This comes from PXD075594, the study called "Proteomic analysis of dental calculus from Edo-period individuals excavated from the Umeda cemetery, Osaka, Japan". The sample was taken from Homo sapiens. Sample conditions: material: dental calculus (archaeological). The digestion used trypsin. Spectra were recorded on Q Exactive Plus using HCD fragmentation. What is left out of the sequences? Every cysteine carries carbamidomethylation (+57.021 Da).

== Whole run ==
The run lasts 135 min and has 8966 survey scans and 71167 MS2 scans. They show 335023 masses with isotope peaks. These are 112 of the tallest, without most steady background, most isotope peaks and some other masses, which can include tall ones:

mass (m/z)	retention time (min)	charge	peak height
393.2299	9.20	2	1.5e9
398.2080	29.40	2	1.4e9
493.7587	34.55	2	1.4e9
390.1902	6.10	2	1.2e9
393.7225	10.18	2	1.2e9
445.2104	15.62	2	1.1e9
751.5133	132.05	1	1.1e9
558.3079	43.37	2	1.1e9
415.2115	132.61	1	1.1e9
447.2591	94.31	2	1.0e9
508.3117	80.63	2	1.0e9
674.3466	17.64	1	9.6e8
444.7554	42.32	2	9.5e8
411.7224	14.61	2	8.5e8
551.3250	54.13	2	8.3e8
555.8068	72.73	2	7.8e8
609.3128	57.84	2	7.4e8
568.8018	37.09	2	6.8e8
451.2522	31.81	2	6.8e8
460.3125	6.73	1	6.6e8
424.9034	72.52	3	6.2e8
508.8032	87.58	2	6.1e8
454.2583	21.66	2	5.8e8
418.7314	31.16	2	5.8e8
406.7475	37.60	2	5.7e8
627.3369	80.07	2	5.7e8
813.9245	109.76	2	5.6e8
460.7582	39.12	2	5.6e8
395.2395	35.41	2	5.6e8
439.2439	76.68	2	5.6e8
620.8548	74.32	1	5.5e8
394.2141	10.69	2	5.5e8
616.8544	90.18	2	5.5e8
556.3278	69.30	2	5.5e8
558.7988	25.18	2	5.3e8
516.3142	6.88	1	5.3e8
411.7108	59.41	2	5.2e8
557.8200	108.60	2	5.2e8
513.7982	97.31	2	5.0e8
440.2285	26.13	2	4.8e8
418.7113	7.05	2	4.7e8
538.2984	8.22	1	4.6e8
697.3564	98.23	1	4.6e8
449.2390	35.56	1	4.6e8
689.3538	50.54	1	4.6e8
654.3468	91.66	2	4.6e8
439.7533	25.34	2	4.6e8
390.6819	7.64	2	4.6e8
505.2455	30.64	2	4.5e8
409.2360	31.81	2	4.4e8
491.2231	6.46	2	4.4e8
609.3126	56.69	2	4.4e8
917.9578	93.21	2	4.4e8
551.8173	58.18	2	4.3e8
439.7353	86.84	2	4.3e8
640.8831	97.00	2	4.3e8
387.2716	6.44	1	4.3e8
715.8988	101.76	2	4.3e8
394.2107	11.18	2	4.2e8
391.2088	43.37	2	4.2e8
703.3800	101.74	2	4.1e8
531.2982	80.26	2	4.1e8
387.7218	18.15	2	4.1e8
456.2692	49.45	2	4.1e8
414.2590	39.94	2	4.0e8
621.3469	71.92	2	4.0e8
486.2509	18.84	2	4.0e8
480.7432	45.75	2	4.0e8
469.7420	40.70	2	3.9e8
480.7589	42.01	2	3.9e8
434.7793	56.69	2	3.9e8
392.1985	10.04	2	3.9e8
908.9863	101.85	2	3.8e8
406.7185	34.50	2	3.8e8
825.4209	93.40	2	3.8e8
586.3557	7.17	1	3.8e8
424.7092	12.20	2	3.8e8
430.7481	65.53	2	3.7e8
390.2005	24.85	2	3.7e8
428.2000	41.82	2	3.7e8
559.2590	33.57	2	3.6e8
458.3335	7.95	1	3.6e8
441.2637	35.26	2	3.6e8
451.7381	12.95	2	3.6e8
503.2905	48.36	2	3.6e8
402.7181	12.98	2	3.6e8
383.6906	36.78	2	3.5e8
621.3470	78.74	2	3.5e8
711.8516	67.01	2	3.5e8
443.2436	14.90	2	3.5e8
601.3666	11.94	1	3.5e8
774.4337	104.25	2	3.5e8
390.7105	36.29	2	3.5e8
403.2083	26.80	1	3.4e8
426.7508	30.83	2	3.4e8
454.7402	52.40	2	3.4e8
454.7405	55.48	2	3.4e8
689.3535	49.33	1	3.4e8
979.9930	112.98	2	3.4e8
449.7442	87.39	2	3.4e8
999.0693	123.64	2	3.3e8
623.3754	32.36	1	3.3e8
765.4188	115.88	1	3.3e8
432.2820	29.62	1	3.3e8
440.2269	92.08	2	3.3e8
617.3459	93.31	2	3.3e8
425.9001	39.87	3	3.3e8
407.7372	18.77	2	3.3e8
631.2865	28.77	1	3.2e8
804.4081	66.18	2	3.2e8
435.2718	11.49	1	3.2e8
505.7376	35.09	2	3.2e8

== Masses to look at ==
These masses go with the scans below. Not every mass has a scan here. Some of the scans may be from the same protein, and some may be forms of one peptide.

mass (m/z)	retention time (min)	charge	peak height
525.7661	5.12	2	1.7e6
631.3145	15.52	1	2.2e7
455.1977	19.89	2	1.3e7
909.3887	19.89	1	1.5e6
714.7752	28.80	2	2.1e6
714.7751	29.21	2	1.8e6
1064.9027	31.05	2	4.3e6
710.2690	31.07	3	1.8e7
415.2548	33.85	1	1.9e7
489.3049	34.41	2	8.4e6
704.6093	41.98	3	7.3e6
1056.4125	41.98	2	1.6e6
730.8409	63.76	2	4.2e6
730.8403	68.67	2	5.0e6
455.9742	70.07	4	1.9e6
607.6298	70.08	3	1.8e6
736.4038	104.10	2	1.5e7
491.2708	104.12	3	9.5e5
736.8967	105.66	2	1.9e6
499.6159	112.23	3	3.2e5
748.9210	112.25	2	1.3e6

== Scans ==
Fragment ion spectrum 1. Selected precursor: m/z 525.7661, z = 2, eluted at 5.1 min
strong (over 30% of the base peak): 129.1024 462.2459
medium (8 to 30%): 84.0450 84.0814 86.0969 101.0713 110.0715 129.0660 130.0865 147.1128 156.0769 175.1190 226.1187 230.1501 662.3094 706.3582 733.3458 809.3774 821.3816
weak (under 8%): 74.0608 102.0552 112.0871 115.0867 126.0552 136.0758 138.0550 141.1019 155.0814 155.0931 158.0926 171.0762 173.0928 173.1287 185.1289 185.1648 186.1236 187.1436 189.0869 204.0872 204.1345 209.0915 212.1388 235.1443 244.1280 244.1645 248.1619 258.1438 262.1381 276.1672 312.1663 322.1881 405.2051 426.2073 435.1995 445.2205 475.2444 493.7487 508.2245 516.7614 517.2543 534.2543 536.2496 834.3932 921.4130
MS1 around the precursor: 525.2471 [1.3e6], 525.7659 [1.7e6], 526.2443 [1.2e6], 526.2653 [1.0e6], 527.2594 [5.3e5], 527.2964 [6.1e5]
Fragment ions:
m/z 147.1128: y1 +K
m/z 435.1995: y3 +CQ
m/z 536.2496: y4 +T
m/z 706.3582: y6 +GI
m/z 821.3816: y7 +N[Deamidated]
m/z 475.2444: y8++ +K
m/z 230.1501: b2 +TK
m/z 258.1438: b5++ +N[Deamidated]GI
m/z 129.1024: y1-H2O
m/z 130.0865: y1-NH3
m/z 212.1388: b2-H2O
m/z 74.0608: a1
m/z 516.7614: precursor-H2O++
m/z 517.2543: precursor-NH3++
m/z 84.0450: imm(Q-NH3)
m/z 84.0814: imm(K-NH3)
m/z 86.0969: imm(L/I)
m/z 101.0713: imm(Q)
Peptide call: TKN[Deamidated]GITCQK, probability 99%

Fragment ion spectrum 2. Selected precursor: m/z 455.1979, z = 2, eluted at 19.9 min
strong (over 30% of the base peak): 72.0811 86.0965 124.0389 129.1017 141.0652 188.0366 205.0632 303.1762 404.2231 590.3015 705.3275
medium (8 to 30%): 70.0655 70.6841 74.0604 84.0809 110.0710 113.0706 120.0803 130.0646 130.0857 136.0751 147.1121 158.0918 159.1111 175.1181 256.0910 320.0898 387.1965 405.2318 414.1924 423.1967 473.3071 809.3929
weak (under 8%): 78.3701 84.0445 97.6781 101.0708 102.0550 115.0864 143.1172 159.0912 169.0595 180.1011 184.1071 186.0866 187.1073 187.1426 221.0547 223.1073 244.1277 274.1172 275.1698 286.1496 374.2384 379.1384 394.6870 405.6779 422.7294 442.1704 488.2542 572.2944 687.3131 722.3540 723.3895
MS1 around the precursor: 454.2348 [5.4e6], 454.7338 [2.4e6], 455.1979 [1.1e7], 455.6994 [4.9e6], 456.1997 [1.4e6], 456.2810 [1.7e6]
Fragment ions:
m/z 175.1181: y1 +R
m/z 303.1762: y3 +GA
m/z 404.2231: y4 +T
m/z 590.3015: y5 +W
m/z 705.3275: y6 +D
m/z 205.0632: b2 +GM[Oxidation]
m/z 320.0898: b3 +D
m/z 158.0918: y1-NH3
m/z 286.1496: y3-NH3
m/z 387.1965: y4-NH3
m/z 572.2944: y5-H2O
m/z 687.3131: y6-H2O
m/z 141.0652: b2-CH4SO
m/z 256.0910: b3-CH4SO
m/z 442.1704: b4-CH4SO
m/z 423.1967: precursor-CH4SO++
m/z 74.0604: imm(T)
m/z 159.0912: imm(W)
Peptide call: GM[Oxidation]DWTGAR, probability 99%

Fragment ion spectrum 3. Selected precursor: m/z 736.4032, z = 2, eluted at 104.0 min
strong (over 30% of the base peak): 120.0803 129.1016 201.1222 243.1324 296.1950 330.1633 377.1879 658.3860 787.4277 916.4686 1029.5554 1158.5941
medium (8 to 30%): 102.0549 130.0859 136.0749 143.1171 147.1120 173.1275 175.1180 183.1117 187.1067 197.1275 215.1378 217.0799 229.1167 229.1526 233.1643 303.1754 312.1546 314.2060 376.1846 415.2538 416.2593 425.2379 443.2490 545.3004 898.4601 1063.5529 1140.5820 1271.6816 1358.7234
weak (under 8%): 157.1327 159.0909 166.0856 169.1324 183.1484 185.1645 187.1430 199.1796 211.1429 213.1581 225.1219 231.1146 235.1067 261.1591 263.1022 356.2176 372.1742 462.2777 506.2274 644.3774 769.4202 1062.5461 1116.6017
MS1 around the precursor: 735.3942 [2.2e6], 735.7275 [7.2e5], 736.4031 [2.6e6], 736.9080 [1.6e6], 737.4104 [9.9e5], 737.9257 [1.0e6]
Fragment ions:
m/z 175.1180: y1 +R
m/z 303.1754: y2 +Q
m/z 416.2593: y3 +L
m/z 545.3004: y4 +E
m/z 658.3860: y5 +L
m/z 787.4277: y6 +Q[Deamidated]
m/z 916.4686: y7 +E
m/z 1029.5554: y8 +I
m/z 1158.5941: y9 +E
m/z 1271.6816: y10 +L
m/z 201.1222: b2 +LS
m/z 314.2060: b3 +L
m/z 443.2490: b4 +E
m/z 769.4202: y6-H2O
m/z 898.4601: y7-H2O
m/z 1140.5820: y9-H2O
m/z 183.1117: b2-H2O
m/z 296.1950: b3-H2O
m/z 425.2379: b4-H2O
m/z 173.1275: a2
m/z 415.2538: a4
m/z 215.1378: int(LE-CO)
m/z 225.1219: int(LE-H2O)
m/z 243.1324: int(LE)
m/z 312.1546: int(SLE-H2O)
m/z 330.1633: int(SLE)
m/z 356.2176: int(LEI)
m/z 372.1742: int(EIE)
m/z 102.0549: imm(E)
Peptide call: LSLEIEQ[Deamidated]LELQR, probability 99%

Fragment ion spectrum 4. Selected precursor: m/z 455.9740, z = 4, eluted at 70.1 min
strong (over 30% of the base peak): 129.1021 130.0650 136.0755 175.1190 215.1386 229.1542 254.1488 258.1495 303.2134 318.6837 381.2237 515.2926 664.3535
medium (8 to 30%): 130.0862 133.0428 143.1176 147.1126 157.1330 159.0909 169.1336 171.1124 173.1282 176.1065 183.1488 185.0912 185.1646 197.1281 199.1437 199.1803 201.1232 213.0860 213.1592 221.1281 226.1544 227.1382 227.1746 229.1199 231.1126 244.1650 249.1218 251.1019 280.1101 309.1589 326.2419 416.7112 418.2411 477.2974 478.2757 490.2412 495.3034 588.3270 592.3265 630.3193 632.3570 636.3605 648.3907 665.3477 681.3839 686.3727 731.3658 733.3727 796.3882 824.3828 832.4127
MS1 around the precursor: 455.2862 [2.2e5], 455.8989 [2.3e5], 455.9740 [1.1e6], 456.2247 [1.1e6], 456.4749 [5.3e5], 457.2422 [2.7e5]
Fragment ions:
m/z 175.1190: y1 +R
m/z 303.2134: y2 +K
m/z 418.2411: y3 +N[Deamidated]
m/z 515.2926: y4 +P
m/z 258.1495: y4++
m/z 630.3193: y5 +D
m/z 731.3658: y6 +T
m/z 832.4127: y7 +T
m/z 416.7112: y7++
m/z 490.2412: y8++ +F
m/z 381.2237: b3-H2O
m/z 478.2757: b4-H2O
m/z 664.3535: b5-H2O
m/z 824.3828: b6-H2O
m/z 215.1386: a2
m/z 133.0428: imm(C(cam))
m/z 159.0909: imm(W)
Peptide call: ELRPWCFTTDPN[Deamidated]KR, probability 99%

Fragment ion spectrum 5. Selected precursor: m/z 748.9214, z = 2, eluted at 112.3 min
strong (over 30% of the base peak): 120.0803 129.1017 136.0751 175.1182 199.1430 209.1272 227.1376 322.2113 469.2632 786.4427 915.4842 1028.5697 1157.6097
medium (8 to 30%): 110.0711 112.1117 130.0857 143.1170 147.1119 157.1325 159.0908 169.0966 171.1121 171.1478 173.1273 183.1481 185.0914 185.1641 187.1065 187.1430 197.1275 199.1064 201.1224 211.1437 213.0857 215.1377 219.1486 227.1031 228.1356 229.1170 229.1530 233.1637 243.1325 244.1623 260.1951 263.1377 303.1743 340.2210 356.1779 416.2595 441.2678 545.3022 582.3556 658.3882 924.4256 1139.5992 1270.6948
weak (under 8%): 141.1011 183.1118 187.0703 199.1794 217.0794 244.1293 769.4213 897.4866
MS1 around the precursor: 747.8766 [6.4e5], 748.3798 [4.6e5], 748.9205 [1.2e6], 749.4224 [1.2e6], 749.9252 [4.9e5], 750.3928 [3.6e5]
Relative to scan 3, this peptide measures about 25.04 Da heavier. Recurring here: that scan's y1, y2, y3, y4 and y5.
Fragment ions:
m/z 175.1182: y1 +R
m/z 303.1743: y2 +Q
m/z 416.2595: y3 +L
m/z 545.3022: y4 +E
m/z 658.3882: y5 +L
m/z 786.4427: y6 +Q
m/z 915.4842: y7 +E
m/z 1028.5697: y8 +I
m/z 1157.6097: y9 +E
m/z 1270.6948: y10 +L
m/z 227.1376: b2 +[Delta:H(2)C(2)]-LS
m/z 340.2210: b3 +L
m/z 469.2632: b4 +E
m/z 769.4213: y6-NH3
m/z 1139.5992: y9-H2O
m/z 209.1272: b2-H2O
m/z 322.2113: b3-H2O
m/z 112.1117: a1
m/z 199.1430: a2
m/z 441.2678: a4
m/z 173.1273: int(SL-CO)
m/z 183.1118: int(SL-H2O)
m/z 201.1224: int(SL)
m/z 215.1377: int(LE-CO)
m/z 243.1325: int(LE)
Peptide call: [Delta:H(2)C(2)]-LSLEIEQLELQR, probability 90%

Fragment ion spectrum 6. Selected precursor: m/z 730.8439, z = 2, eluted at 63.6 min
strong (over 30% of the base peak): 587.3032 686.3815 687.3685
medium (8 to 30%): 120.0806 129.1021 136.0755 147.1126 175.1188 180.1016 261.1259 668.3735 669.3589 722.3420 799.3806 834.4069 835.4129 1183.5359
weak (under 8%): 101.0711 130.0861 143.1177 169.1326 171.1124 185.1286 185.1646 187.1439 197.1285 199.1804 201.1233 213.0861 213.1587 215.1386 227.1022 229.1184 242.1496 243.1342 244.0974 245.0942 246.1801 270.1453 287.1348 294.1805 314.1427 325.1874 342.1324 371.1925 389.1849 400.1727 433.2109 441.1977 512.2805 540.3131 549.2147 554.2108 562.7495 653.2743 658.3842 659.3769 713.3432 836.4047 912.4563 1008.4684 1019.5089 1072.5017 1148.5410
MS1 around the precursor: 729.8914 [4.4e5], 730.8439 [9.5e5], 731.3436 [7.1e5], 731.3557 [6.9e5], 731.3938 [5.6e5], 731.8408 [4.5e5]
Fragment ions:
m/z 147.1126: y1 +K
m/z 246.1801: y2 +V
m/z 587.3032: y5 +PED
m/z 799.3806: y7 +PN[Deamidated]
m/z 1072.5017: y9 +CL
m/z 261.1259: b2 +LM[Oxidation]
m/z 389.1849: b3 +Q
m/z 549.2147: b4 +C
m/z 129.1021: y1-H2O
m/z 130.0861: y1-NH3
m/z 1183.5359: y10-NH3
m/z 197.1285: b2-CH4SO
m/z 325.1874: b3-CH4SO
m/z 101.0711: imm(Q)
Peptide call: LM[Oxidation]QCLPN[Deamidated]PEDVK, probability 98%

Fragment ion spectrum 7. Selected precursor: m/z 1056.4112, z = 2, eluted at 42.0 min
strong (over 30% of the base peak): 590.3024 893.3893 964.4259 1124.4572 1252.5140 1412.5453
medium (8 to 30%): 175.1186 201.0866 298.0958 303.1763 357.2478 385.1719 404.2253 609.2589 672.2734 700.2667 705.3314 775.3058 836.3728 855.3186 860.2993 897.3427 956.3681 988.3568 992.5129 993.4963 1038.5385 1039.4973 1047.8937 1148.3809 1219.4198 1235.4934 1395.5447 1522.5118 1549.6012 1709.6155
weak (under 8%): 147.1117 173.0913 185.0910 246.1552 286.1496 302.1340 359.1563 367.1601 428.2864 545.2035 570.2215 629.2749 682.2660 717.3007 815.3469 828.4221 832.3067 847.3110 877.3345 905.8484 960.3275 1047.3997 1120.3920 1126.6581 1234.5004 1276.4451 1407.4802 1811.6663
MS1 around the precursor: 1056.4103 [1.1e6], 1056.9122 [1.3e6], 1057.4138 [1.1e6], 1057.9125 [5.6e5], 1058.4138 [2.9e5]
Relative to scan 2, this peptide measures about 1202.43 Da heavier. Shared peaks include scan 2's y1, y3, y4, y5 and y6. Shifted by that mass: that scan's b2 to 1407.4802 (b12 here), b3 to 1522.5118 (b13 here).
Fragment ions:
m/z 175.1186: y1 +R
m/z 246.1552: y2 +A
m/z 303.1763: y3 +G
m/z 404.2253: y4 +T
m/z 590.3024: y5 +W
m/z 705.3314: y6 +D
m/z 836.3728: y7 +M
m/z 893.3893: y8 +G
m/z 964.4259: y9 +A
m/z 1124.4572: y10 +C
m/z 1252.5140: y11 +Q
m/z 1412.5453: y12 +C
m/z 1549.6012: y13 +H
m/z 775.3058: y13++
m/z 855.3186: y14++ +C
m/z 905.8484: y15++ +T
m/z 956.3681: y16++ +T
m/z 201.0866: b2 +AE
m/z 302.1340: b3 +T
m/z 700.2667: b6 +TCH
m/z 860.2993: b7 +C
m/z 988.3568: b8 +Q
m/z 1148.3809: b9 +C
m/z 1219.4198: b10 +A
m/z 1276.4451: b11 +G
m/z 1407.4802: b12 +M
m/z 1522.5118: b13 +D
m/z 286.1496: y3-NH3
m/z 1234.5004: y11-H2O
m/z 1235.4934: y11-NH3
m/z 385.1719: b4-H2O
m/z 545.2035: b5-H2O
m/z 173.0913: a2
m/z 672.2734: a6
m/z 832.3067: a7
m/z 1120.3920: a9
m/z 1047.3997: precursor-H2O++
m/z 1047.8937: precursor-NH3++
m/z 298.0958: int(CH)
Peptide call: AETTCHCQCAGMDWTGAR, probability 99%

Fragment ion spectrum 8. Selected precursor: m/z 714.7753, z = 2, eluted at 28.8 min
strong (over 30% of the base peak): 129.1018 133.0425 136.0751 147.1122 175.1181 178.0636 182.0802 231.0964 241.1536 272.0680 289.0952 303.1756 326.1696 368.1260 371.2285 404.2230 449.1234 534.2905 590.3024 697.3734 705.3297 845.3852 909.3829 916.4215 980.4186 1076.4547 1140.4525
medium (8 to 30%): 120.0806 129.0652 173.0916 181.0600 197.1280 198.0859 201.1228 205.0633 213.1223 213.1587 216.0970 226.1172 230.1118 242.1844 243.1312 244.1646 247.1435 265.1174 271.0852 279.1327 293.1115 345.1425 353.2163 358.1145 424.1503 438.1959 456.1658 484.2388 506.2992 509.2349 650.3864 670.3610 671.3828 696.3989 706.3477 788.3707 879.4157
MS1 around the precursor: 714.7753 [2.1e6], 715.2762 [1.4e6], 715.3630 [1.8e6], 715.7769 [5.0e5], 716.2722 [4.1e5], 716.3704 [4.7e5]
Compared with scan 2, the neutral mass is about 519.15 Da heavier. Recurring here: scan 2's y1, y3, y4, y5 and y6.
Fragment ions:
m/z 175.1181: y1 +R
m/z 303.1756: y3 +GA
m/z 404.2230: y4 +T
m/z 590.3024: y5 +W
m/z 705.3297: y6 +D
m/z 909.3829: y8 +GM[Oxidation]
m/z 980.4186: y9 +A
m/z 1140.4525: y10 +C
m/z 289.0952: b2 +CQ
m/z 449.1234: b3 +C
m/z 845.3852: y8-CH4SO
m/z 916.4215: y9-CH4SO
m/z 1076.4547: y10-CH4SO
m/z 271.0852: b2-H2O
m/z 272.0680: b2-NH3
m/z 133.0425: a1
m/z 230.1118: int(TGA)
Peptide call: CQCAGM[Oxidation]DWTGAR, probability 99%

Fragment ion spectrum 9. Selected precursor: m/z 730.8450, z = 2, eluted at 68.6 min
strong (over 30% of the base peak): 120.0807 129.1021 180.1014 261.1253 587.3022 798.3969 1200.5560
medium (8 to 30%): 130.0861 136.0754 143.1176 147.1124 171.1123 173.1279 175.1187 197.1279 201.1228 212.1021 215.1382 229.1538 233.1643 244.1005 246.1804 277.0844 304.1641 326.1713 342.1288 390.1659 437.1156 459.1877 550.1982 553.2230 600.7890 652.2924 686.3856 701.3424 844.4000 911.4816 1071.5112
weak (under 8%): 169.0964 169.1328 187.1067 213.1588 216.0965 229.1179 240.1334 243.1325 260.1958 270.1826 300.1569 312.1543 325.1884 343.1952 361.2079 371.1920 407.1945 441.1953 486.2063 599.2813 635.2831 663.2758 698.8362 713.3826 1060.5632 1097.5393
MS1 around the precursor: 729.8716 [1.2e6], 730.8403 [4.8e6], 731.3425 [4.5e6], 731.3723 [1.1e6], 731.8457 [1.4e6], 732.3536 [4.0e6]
Same precursor as scan 6, but 5 min later. A modification may sit on another residue here, which would move the fragments between the two sites. Recurring here: scan 6's b2, y1, y2 and y5.
Fragment ions:
m/z 147.1124: y1 +K
m/z 246.1804: y2 +V
m/z 361.2079: y3 +D
m/z 587.3022: y5 +PE
m/z 701.3424: y6 +N
m/z 798.3969: y7 +P
m/z 911.4816: y8 +L
m/z 1071.5112: y9 +C
m/z 1200.5560: y10 +Q[Deamidated]
m/z 261.1253: b2 +LM[Oxidation]
m/z 390.1659: b3 +Q[Deamidated]
m/z 550.1982: b4 +C
m/z 663.2758: b5 +L
m/z 129.1021: y1-H2O
m/z 130.0861: y1-NH3
m/z 229.1538: y2-NH3
m/z 343.1952: y3-H2O
m/z 197.1279: b2-CH4SO
m/z 326.1713: b3-CH4SO
m/z 599.2813: b5-CH4SO
m/z 635.2831: a5
m/z 698.8362: precursor-CH4SO++
m/z 212.1021: int(PN)
m/z 277.0844: int(M[Oxidation]Q[Deamidated])
m/z 325.1884: int(LPN)
m/z 342.1288: int(PED)
m/z 437.1156: int(M[Oxidation]Q[Deamidated]C)
m/z 441.1953: int(PEDV)
m/z 553.2230: int(PNPED)
m/z 652.2924: int(PNPEDV)
Peptide call: LM[Oxidation]Q[Deamidated]CLPNPEDVK, probability 99%

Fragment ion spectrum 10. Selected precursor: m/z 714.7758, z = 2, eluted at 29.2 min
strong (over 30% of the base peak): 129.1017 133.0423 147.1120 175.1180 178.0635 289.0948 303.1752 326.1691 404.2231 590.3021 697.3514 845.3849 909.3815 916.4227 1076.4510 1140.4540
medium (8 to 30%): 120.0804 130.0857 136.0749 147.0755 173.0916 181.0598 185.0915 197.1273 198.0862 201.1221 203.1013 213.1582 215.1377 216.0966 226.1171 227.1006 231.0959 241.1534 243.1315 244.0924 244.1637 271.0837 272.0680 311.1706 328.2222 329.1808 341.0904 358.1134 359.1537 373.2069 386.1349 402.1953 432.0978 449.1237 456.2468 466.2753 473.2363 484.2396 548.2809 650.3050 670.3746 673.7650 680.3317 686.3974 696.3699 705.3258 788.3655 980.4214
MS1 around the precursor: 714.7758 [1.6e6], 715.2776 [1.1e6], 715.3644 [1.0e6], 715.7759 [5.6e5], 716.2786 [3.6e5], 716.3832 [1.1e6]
Same precursor as scan 8 and at about the same time. Recurring here: scan 8's y1, y3, y4, y5, y6, y8, y9 and y10.
Fragment ions:
m/z 175.1180: y1 +R
m/z 303.1752: y3 +GA
m/z 404.2231: y4 +T
m/z 590.3021: y5 +W
m/z 705.3258: y6 +D
m/z 909.3815: y8 +GM[Oxidation]
m/z 980.4214: y9 +A
m/z 1140.4540: y10 +C
m/z 289.0948: b2 +CQ
m/z 449.1237: b3 +C
m/z 788.3655: y7-CH4SO
m/z 845.3849: y8-CH4SO
m/z 916.4227: y9-CH4SO
m/z 1076.4510: y10-CH4SO
m/z 271.0837: b2-H2O
m/z 272.0680: b2-NH3
m/z 432.0978: b3-NH3
m/z 133.0423: a1
Peptide call: CQCAGM[Oxidation]DWTGAR, probability 99%

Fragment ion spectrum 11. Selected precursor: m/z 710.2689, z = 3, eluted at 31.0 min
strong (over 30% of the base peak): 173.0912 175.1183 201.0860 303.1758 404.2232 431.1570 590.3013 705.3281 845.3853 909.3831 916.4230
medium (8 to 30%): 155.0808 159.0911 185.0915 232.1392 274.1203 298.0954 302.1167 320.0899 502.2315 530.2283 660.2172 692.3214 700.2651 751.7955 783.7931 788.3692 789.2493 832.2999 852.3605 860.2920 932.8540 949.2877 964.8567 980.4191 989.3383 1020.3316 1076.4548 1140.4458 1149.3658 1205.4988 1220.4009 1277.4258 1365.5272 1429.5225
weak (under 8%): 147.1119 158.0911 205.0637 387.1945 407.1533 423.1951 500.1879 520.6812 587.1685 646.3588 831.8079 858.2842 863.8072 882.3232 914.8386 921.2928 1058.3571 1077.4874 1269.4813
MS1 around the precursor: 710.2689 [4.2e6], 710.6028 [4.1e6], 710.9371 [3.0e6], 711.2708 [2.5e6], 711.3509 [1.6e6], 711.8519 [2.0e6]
Relative to scan 7, the neutral mass is about 16.98 Da heavier. Shared peaks include scan 7's b2, b6, b7, y1, y3, y4, y5 and y6. Moved by the same mass, divided by the ion's charge: scan 7's y11 to 1269.4813, y12 to 1429.5225, y13++ to 783.7931, y14++ to 863.8072, y16++ to 964.8567.
Fragment ions:
m/z 175.1183: y1 +R
m/z 303.1758: y3 +GA
m/z 404.2232: y4 +T
m/z 590.3013: y5 +W
m/z 705.3281: y6 +D
m/z 852.3605: y7 +M[Oxidation]
m/z 909.3831: y8 +G
m/z 980.4191: y9 +A
m/z 1140.4458: y10 +C
m/z 1269.4813: y11 +Q[Deamidated]
m/z 1429.5225: y12 +C
m/z 783.7931: y13++ +H
m/z 863.8072: y14++ +C
m/z 964.8567: y16++ +TT
m/z 201.0860: b2 +AE
m/z 700.2651: b6
m/z 860.2920: b7 +C
m/z 989.3383: b8 +Q[Deamidated]
m/z 1149.3658: b9 +C
m/z 1220.4009: b10 +A
m/z 1277.4258: b11 +G
m/z 158.0911: y1-NH3
m/z 387.1945: y4-NH3
m/z 788.3692: y7-CH4SO
m/z 845.3853: y8-CH4SO
m/z 916.4230: y9-CH4SO
m/z 1076.4548: y10-CH4SO
m/z 1205.4988: y11-CH4SO
m/z 1365.5272: y12-CH4SO
m/z 751.7955: y13-CH4SO++
m/z 831.8079: y14-CH4SO++
m/z 932.8540: y16-CH4SO++
m/z 173.0912: a2
m/z 832.2999: a7
m/z 205.0637: int(GM[Oxidation])
m/z 298.0954: int(CH)
m/z 320.0899: int(GM[Oxidation]D)
m/z 500.1879: int(TTCH)
m/z 587.1685: int(CHCQ[Deamidated])
m/z 159.0911: imm(W)
Peptide call: AETTCHCQ[Deamidated]CAGM[Oxidation]DWTGAR, probability 99%

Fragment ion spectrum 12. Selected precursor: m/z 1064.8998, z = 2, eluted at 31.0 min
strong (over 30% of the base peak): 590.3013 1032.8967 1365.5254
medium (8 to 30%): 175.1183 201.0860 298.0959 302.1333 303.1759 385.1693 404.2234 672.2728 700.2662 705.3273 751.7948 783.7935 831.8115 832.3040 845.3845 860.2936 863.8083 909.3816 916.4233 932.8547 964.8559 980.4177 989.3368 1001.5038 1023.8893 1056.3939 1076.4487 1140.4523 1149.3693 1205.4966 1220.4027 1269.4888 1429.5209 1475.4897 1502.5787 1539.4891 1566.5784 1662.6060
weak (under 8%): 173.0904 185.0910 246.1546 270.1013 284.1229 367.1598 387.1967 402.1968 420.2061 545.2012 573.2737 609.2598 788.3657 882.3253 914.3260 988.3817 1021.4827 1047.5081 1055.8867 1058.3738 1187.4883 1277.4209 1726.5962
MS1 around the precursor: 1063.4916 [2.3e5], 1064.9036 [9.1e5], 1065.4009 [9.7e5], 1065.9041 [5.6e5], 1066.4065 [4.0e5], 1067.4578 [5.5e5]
Same neutral mass as scan 11, at another charge and at about the same time. Shared peaks include scan 11's y8, y9, y10, y11, y12, y13++, y14++ and y16++.
Fragment ions:
m/z 175.1183: y1 +R
m/z 246.1546: y2 +A
m/z 303.1759: y3 +G
m/z 404.2234: y4 +T
m/z 590.3013: y5 +W
m/z 705.3273: y6 +D
m/z 909.3816: y8 +GM[Oxidation]
m/z 980.4177: y9 +A
m/z 1140.4523: y10 +C
m/z 1269.4888: y11 +Q[Deamidated]
m/z 1429.5209: y12 +C
m/z 1566.5784: y13 +H
m/z 783.7935: y13++
m/z 1726.5962: y14 +C
m/z 863.8083: y14++
m/z 914.3260: y15++ +T
m/z 964.8559: y16++ +T
m/z 201.0860: b2 +AE
m/z 302.1333: b3 +T
m/z 700.2662: b6 +TCH
m/z 860.2936: b7 +C
m/z 989.3368: b8 +Q[Deamidated]
m/z 1149.3693: b9 +C
m/z 1220.4027: b10 +A
m/z 1277.4209: b11 +G
m/z 1539.4891: b13 +M[Oxidation]D
m/z 387.1967: y4-NH3
m/z 573.2737: y5-NH3
m/z 788.3657: y7-CH4SO
m/z 845.3845: y8-CH4SO
m/z 916.4233: y9-CH4SO
m/z 1076.4487: y10-CH4SO
m/z 1205.4966: y11-CH4SO
m/z 1365.5254: y12-CH4SO
m/z 1502.5787: y13-CH4SO
m/z 751.7948: y13-CH4SO++
m/z 1662.6060: y14-CH4SO
m/z 831.8115: y14-CH4SO++
m/z 932.8547: y16-CH4SO++
m/z 284.1229: b3-H2O
m/z 385.1693: b4-H2O
m/z 545.2012: b5-H2O
m/z 1475.4897: b13-CH4SO
m/z 173.0904: a2
m/z 672.2728: a6
m/z 832.3040: a7
m/z 1032.8967: precursor-CH4SO++
m/z 1055.8867: precursor-H2O++
m/z 270.1013: int(CH-CO)
m/z 298.0959: int(CH)
m/z 1056.3939: precursor-H2O++ iso1
Peptide call: AETTCHCQ[Deamidated]CAGM[Oxidation]DWTGAR, probability 99%

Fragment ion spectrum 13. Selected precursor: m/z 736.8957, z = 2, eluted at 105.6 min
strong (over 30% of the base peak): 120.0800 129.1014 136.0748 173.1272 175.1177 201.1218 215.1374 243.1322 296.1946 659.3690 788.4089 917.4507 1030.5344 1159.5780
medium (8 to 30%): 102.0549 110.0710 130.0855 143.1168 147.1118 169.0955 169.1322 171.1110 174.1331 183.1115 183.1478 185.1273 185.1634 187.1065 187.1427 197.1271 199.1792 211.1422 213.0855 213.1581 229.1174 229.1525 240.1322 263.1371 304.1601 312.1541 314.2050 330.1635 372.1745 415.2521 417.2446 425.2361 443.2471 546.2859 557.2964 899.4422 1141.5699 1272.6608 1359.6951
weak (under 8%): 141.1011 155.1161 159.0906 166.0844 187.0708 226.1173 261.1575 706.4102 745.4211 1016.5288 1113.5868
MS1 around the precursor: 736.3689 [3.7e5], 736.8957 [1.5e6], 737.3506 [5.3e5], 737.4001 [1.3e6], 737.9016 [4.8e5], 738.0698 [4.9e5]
Relative to scan 3, the neutral mass is about 0.99 Da heavier. Shared peaks include that scan's b2, b3, b4 and y1. Moved by the same mass: scan 3's y2 to 304.1601, y3 to 417.2446, y4 to 546.2859, y5 to 659.3690, y6 to 788.4089.
Fragment ions:
m/z 175.1177: y1 +R
m/z 304.1601: y2 +Q[Deamidated]
m/z 417.2446: y3 +L
m/z 546.2859: y4 +E
m/z 659.3690: y5 +L
m/z 788.4089: y6 +Q[Deamidated]
m/z 917.4507: y7 +E
m/z 1030.5344: y8 +I
m/z 1159.5780: y9 +E
m/z 1272.6608: y10 +L
m/z 1359.6951: y11 +S
m/z 201.1218: b2 +LS
m/z 314.2050: b3 +L
m/z 443.2471: b4 +E
m/z 899.4422: y7-H2O
m/z 1141.5699: y9-H2O
m/z 183.1115: b2-H2O
m/z 296.1946: b3-H2O
m/z 425.2361: b4-H2O
m/z 173.1272: a2
m/z 415.2521: a4
m/z 215.1374: int(LE-CO)
m/z 243.1322: int(LE)
m/z 312.1541: int(SLE-H2O)
m/z 330.1635: int(SLE)
m/z 372.1745: int(EIE)
m/z 102.0549: imm(E)
Peptide call: LSLEIEQ[Deamidated]LELQ[Deamidated]R, probability 99%

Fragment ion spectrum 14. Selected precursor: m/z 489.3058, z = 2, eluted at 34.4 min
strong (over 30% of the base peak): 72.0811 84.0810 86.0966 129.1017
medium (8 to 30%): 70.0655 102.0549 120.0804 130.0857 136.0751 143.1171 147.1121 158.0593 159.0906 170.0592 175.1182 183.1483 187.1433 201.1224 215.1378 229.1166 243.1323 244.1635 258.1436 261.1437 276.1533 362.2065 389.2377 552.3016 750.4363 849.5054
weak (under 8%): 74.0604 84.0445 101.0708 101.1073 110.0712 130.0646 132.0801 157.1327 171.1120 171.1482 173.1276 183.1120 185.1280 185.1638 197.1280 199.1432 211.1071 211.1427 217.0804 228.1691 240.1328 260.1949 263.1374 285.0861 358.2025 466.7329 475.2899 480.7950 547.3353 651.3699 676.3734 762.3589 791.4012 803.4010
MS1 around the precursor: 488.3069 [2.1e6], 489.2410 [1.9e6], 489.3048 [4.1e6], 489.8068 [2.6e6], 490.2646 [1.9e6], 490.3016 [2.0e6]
Fragment ions:
m/z 147.1121: y1 +K
m/z 276.1533: y2 +Q[Deamidated]
m/z 389.2377: y3 +L
m/z 552.3016: y4 +Y
m/z 651.3699: y5 +V
m/z 750.4363: y6 +V
m/z 849.5054: y7 +V
m/z 228.1691: b2 +KV
m/z 129.1017: y1-H2O
m/z 130.0857: y1-NH3
m/z 258.1436: y2-H2O
m/z 211.1427: b2-NH3
m/z 101.1073: a1
m/z 480.7950: precursor-NH3++
m/z 362.2065: int(VVY)
m/z 475.2899: int(VVYL)
m/z 72.0811: imm(V)
m/z 84.0810: imm(K-NH3)
m/z 86.0966: imm(L/I)
m/z 136.0751: imm(Y)
Peptide call: KVVVYLQ[Deamidated]K, probability 99%

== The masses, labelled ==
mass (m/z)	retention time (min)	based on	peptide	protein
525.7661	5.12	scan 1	TKN[Deamidated]GITCQK	PLG
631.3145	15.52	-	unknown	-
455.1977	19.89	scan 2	GM[Oxidation]DWTGAR	RETN
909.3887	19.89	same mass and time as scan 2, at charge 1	GM[Oxidation]DWTGAR	RETN
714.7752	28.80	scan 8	CQCAGM[Oxidation]DWTGAR	RETN
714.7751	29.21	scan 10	CQCAGM[Oxidation]DWTGAR	RETN
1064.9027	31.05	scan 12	AETTCHCQ[Deamidated]CAGM[Oxidation]DWTGAR	RETN
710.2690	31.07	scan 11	AETTCHCQ[Deamidated]CAGM[Oxidation]DWTGAR	RETN
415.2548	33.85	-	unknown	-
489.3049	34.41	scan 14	KVVVYLQ[Deamidated]K	CTSC
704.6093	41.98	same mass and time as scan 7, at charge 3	AETTCHCQCAGMDWTGAR	RETN
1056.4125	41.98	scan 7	AETTCHCQCAGMDWTGAR	RETN
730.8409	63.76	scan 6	LM[Oxidation]QCLPN[Deamidated]PEDVK	C4BPA
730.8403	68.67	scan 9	LM[Oxidation]Q[Deamidated]CLPNPEDVK	C4BPA
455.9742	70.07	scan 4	ELRPWCFTTDPN[Deamidated]KR	PLG
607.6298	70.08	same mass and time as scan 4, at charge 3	ELRPWCFTTDPN[Deamidated]KR	PLG
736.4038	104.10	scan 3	LSLEIEQ[Deamidated]LELQR	C4BPA
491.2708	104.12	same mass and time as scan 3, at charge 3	LSLEIEQ[Deamidated]LELQR	C4BPA
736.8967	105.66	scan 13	LSLEIEQ[Deamidated]LELQ[Deamidated]R	C4BPA
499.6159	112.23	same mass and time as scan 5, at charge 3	[Delta:H(2)C(2)]-LSLEIEQLELQR	C4BPA
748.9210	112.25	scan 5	[Delta:H(2)C(2)]-LSLEIEQLELQR	C4BPA

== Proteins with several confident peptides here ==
- Scans 1 and 4: 2 peptides of Plasminogen (PLG, P00747). These scans cover residues 118-126 and 240-253 of its 810 residues.
- Scans 2, 7, 8, 10, 11 and 12: 3 peptides of Resistin (RETN, Q9HD89). These scans cover residues 85-102 of its 108 residues.
- Scans 3, 5, 6, 9 and 13: 2 peptides of C4b-binding protein alpha chain (C4BPA, P04003). These scans cover residues 555-566 and 574-585 of its 597 residues.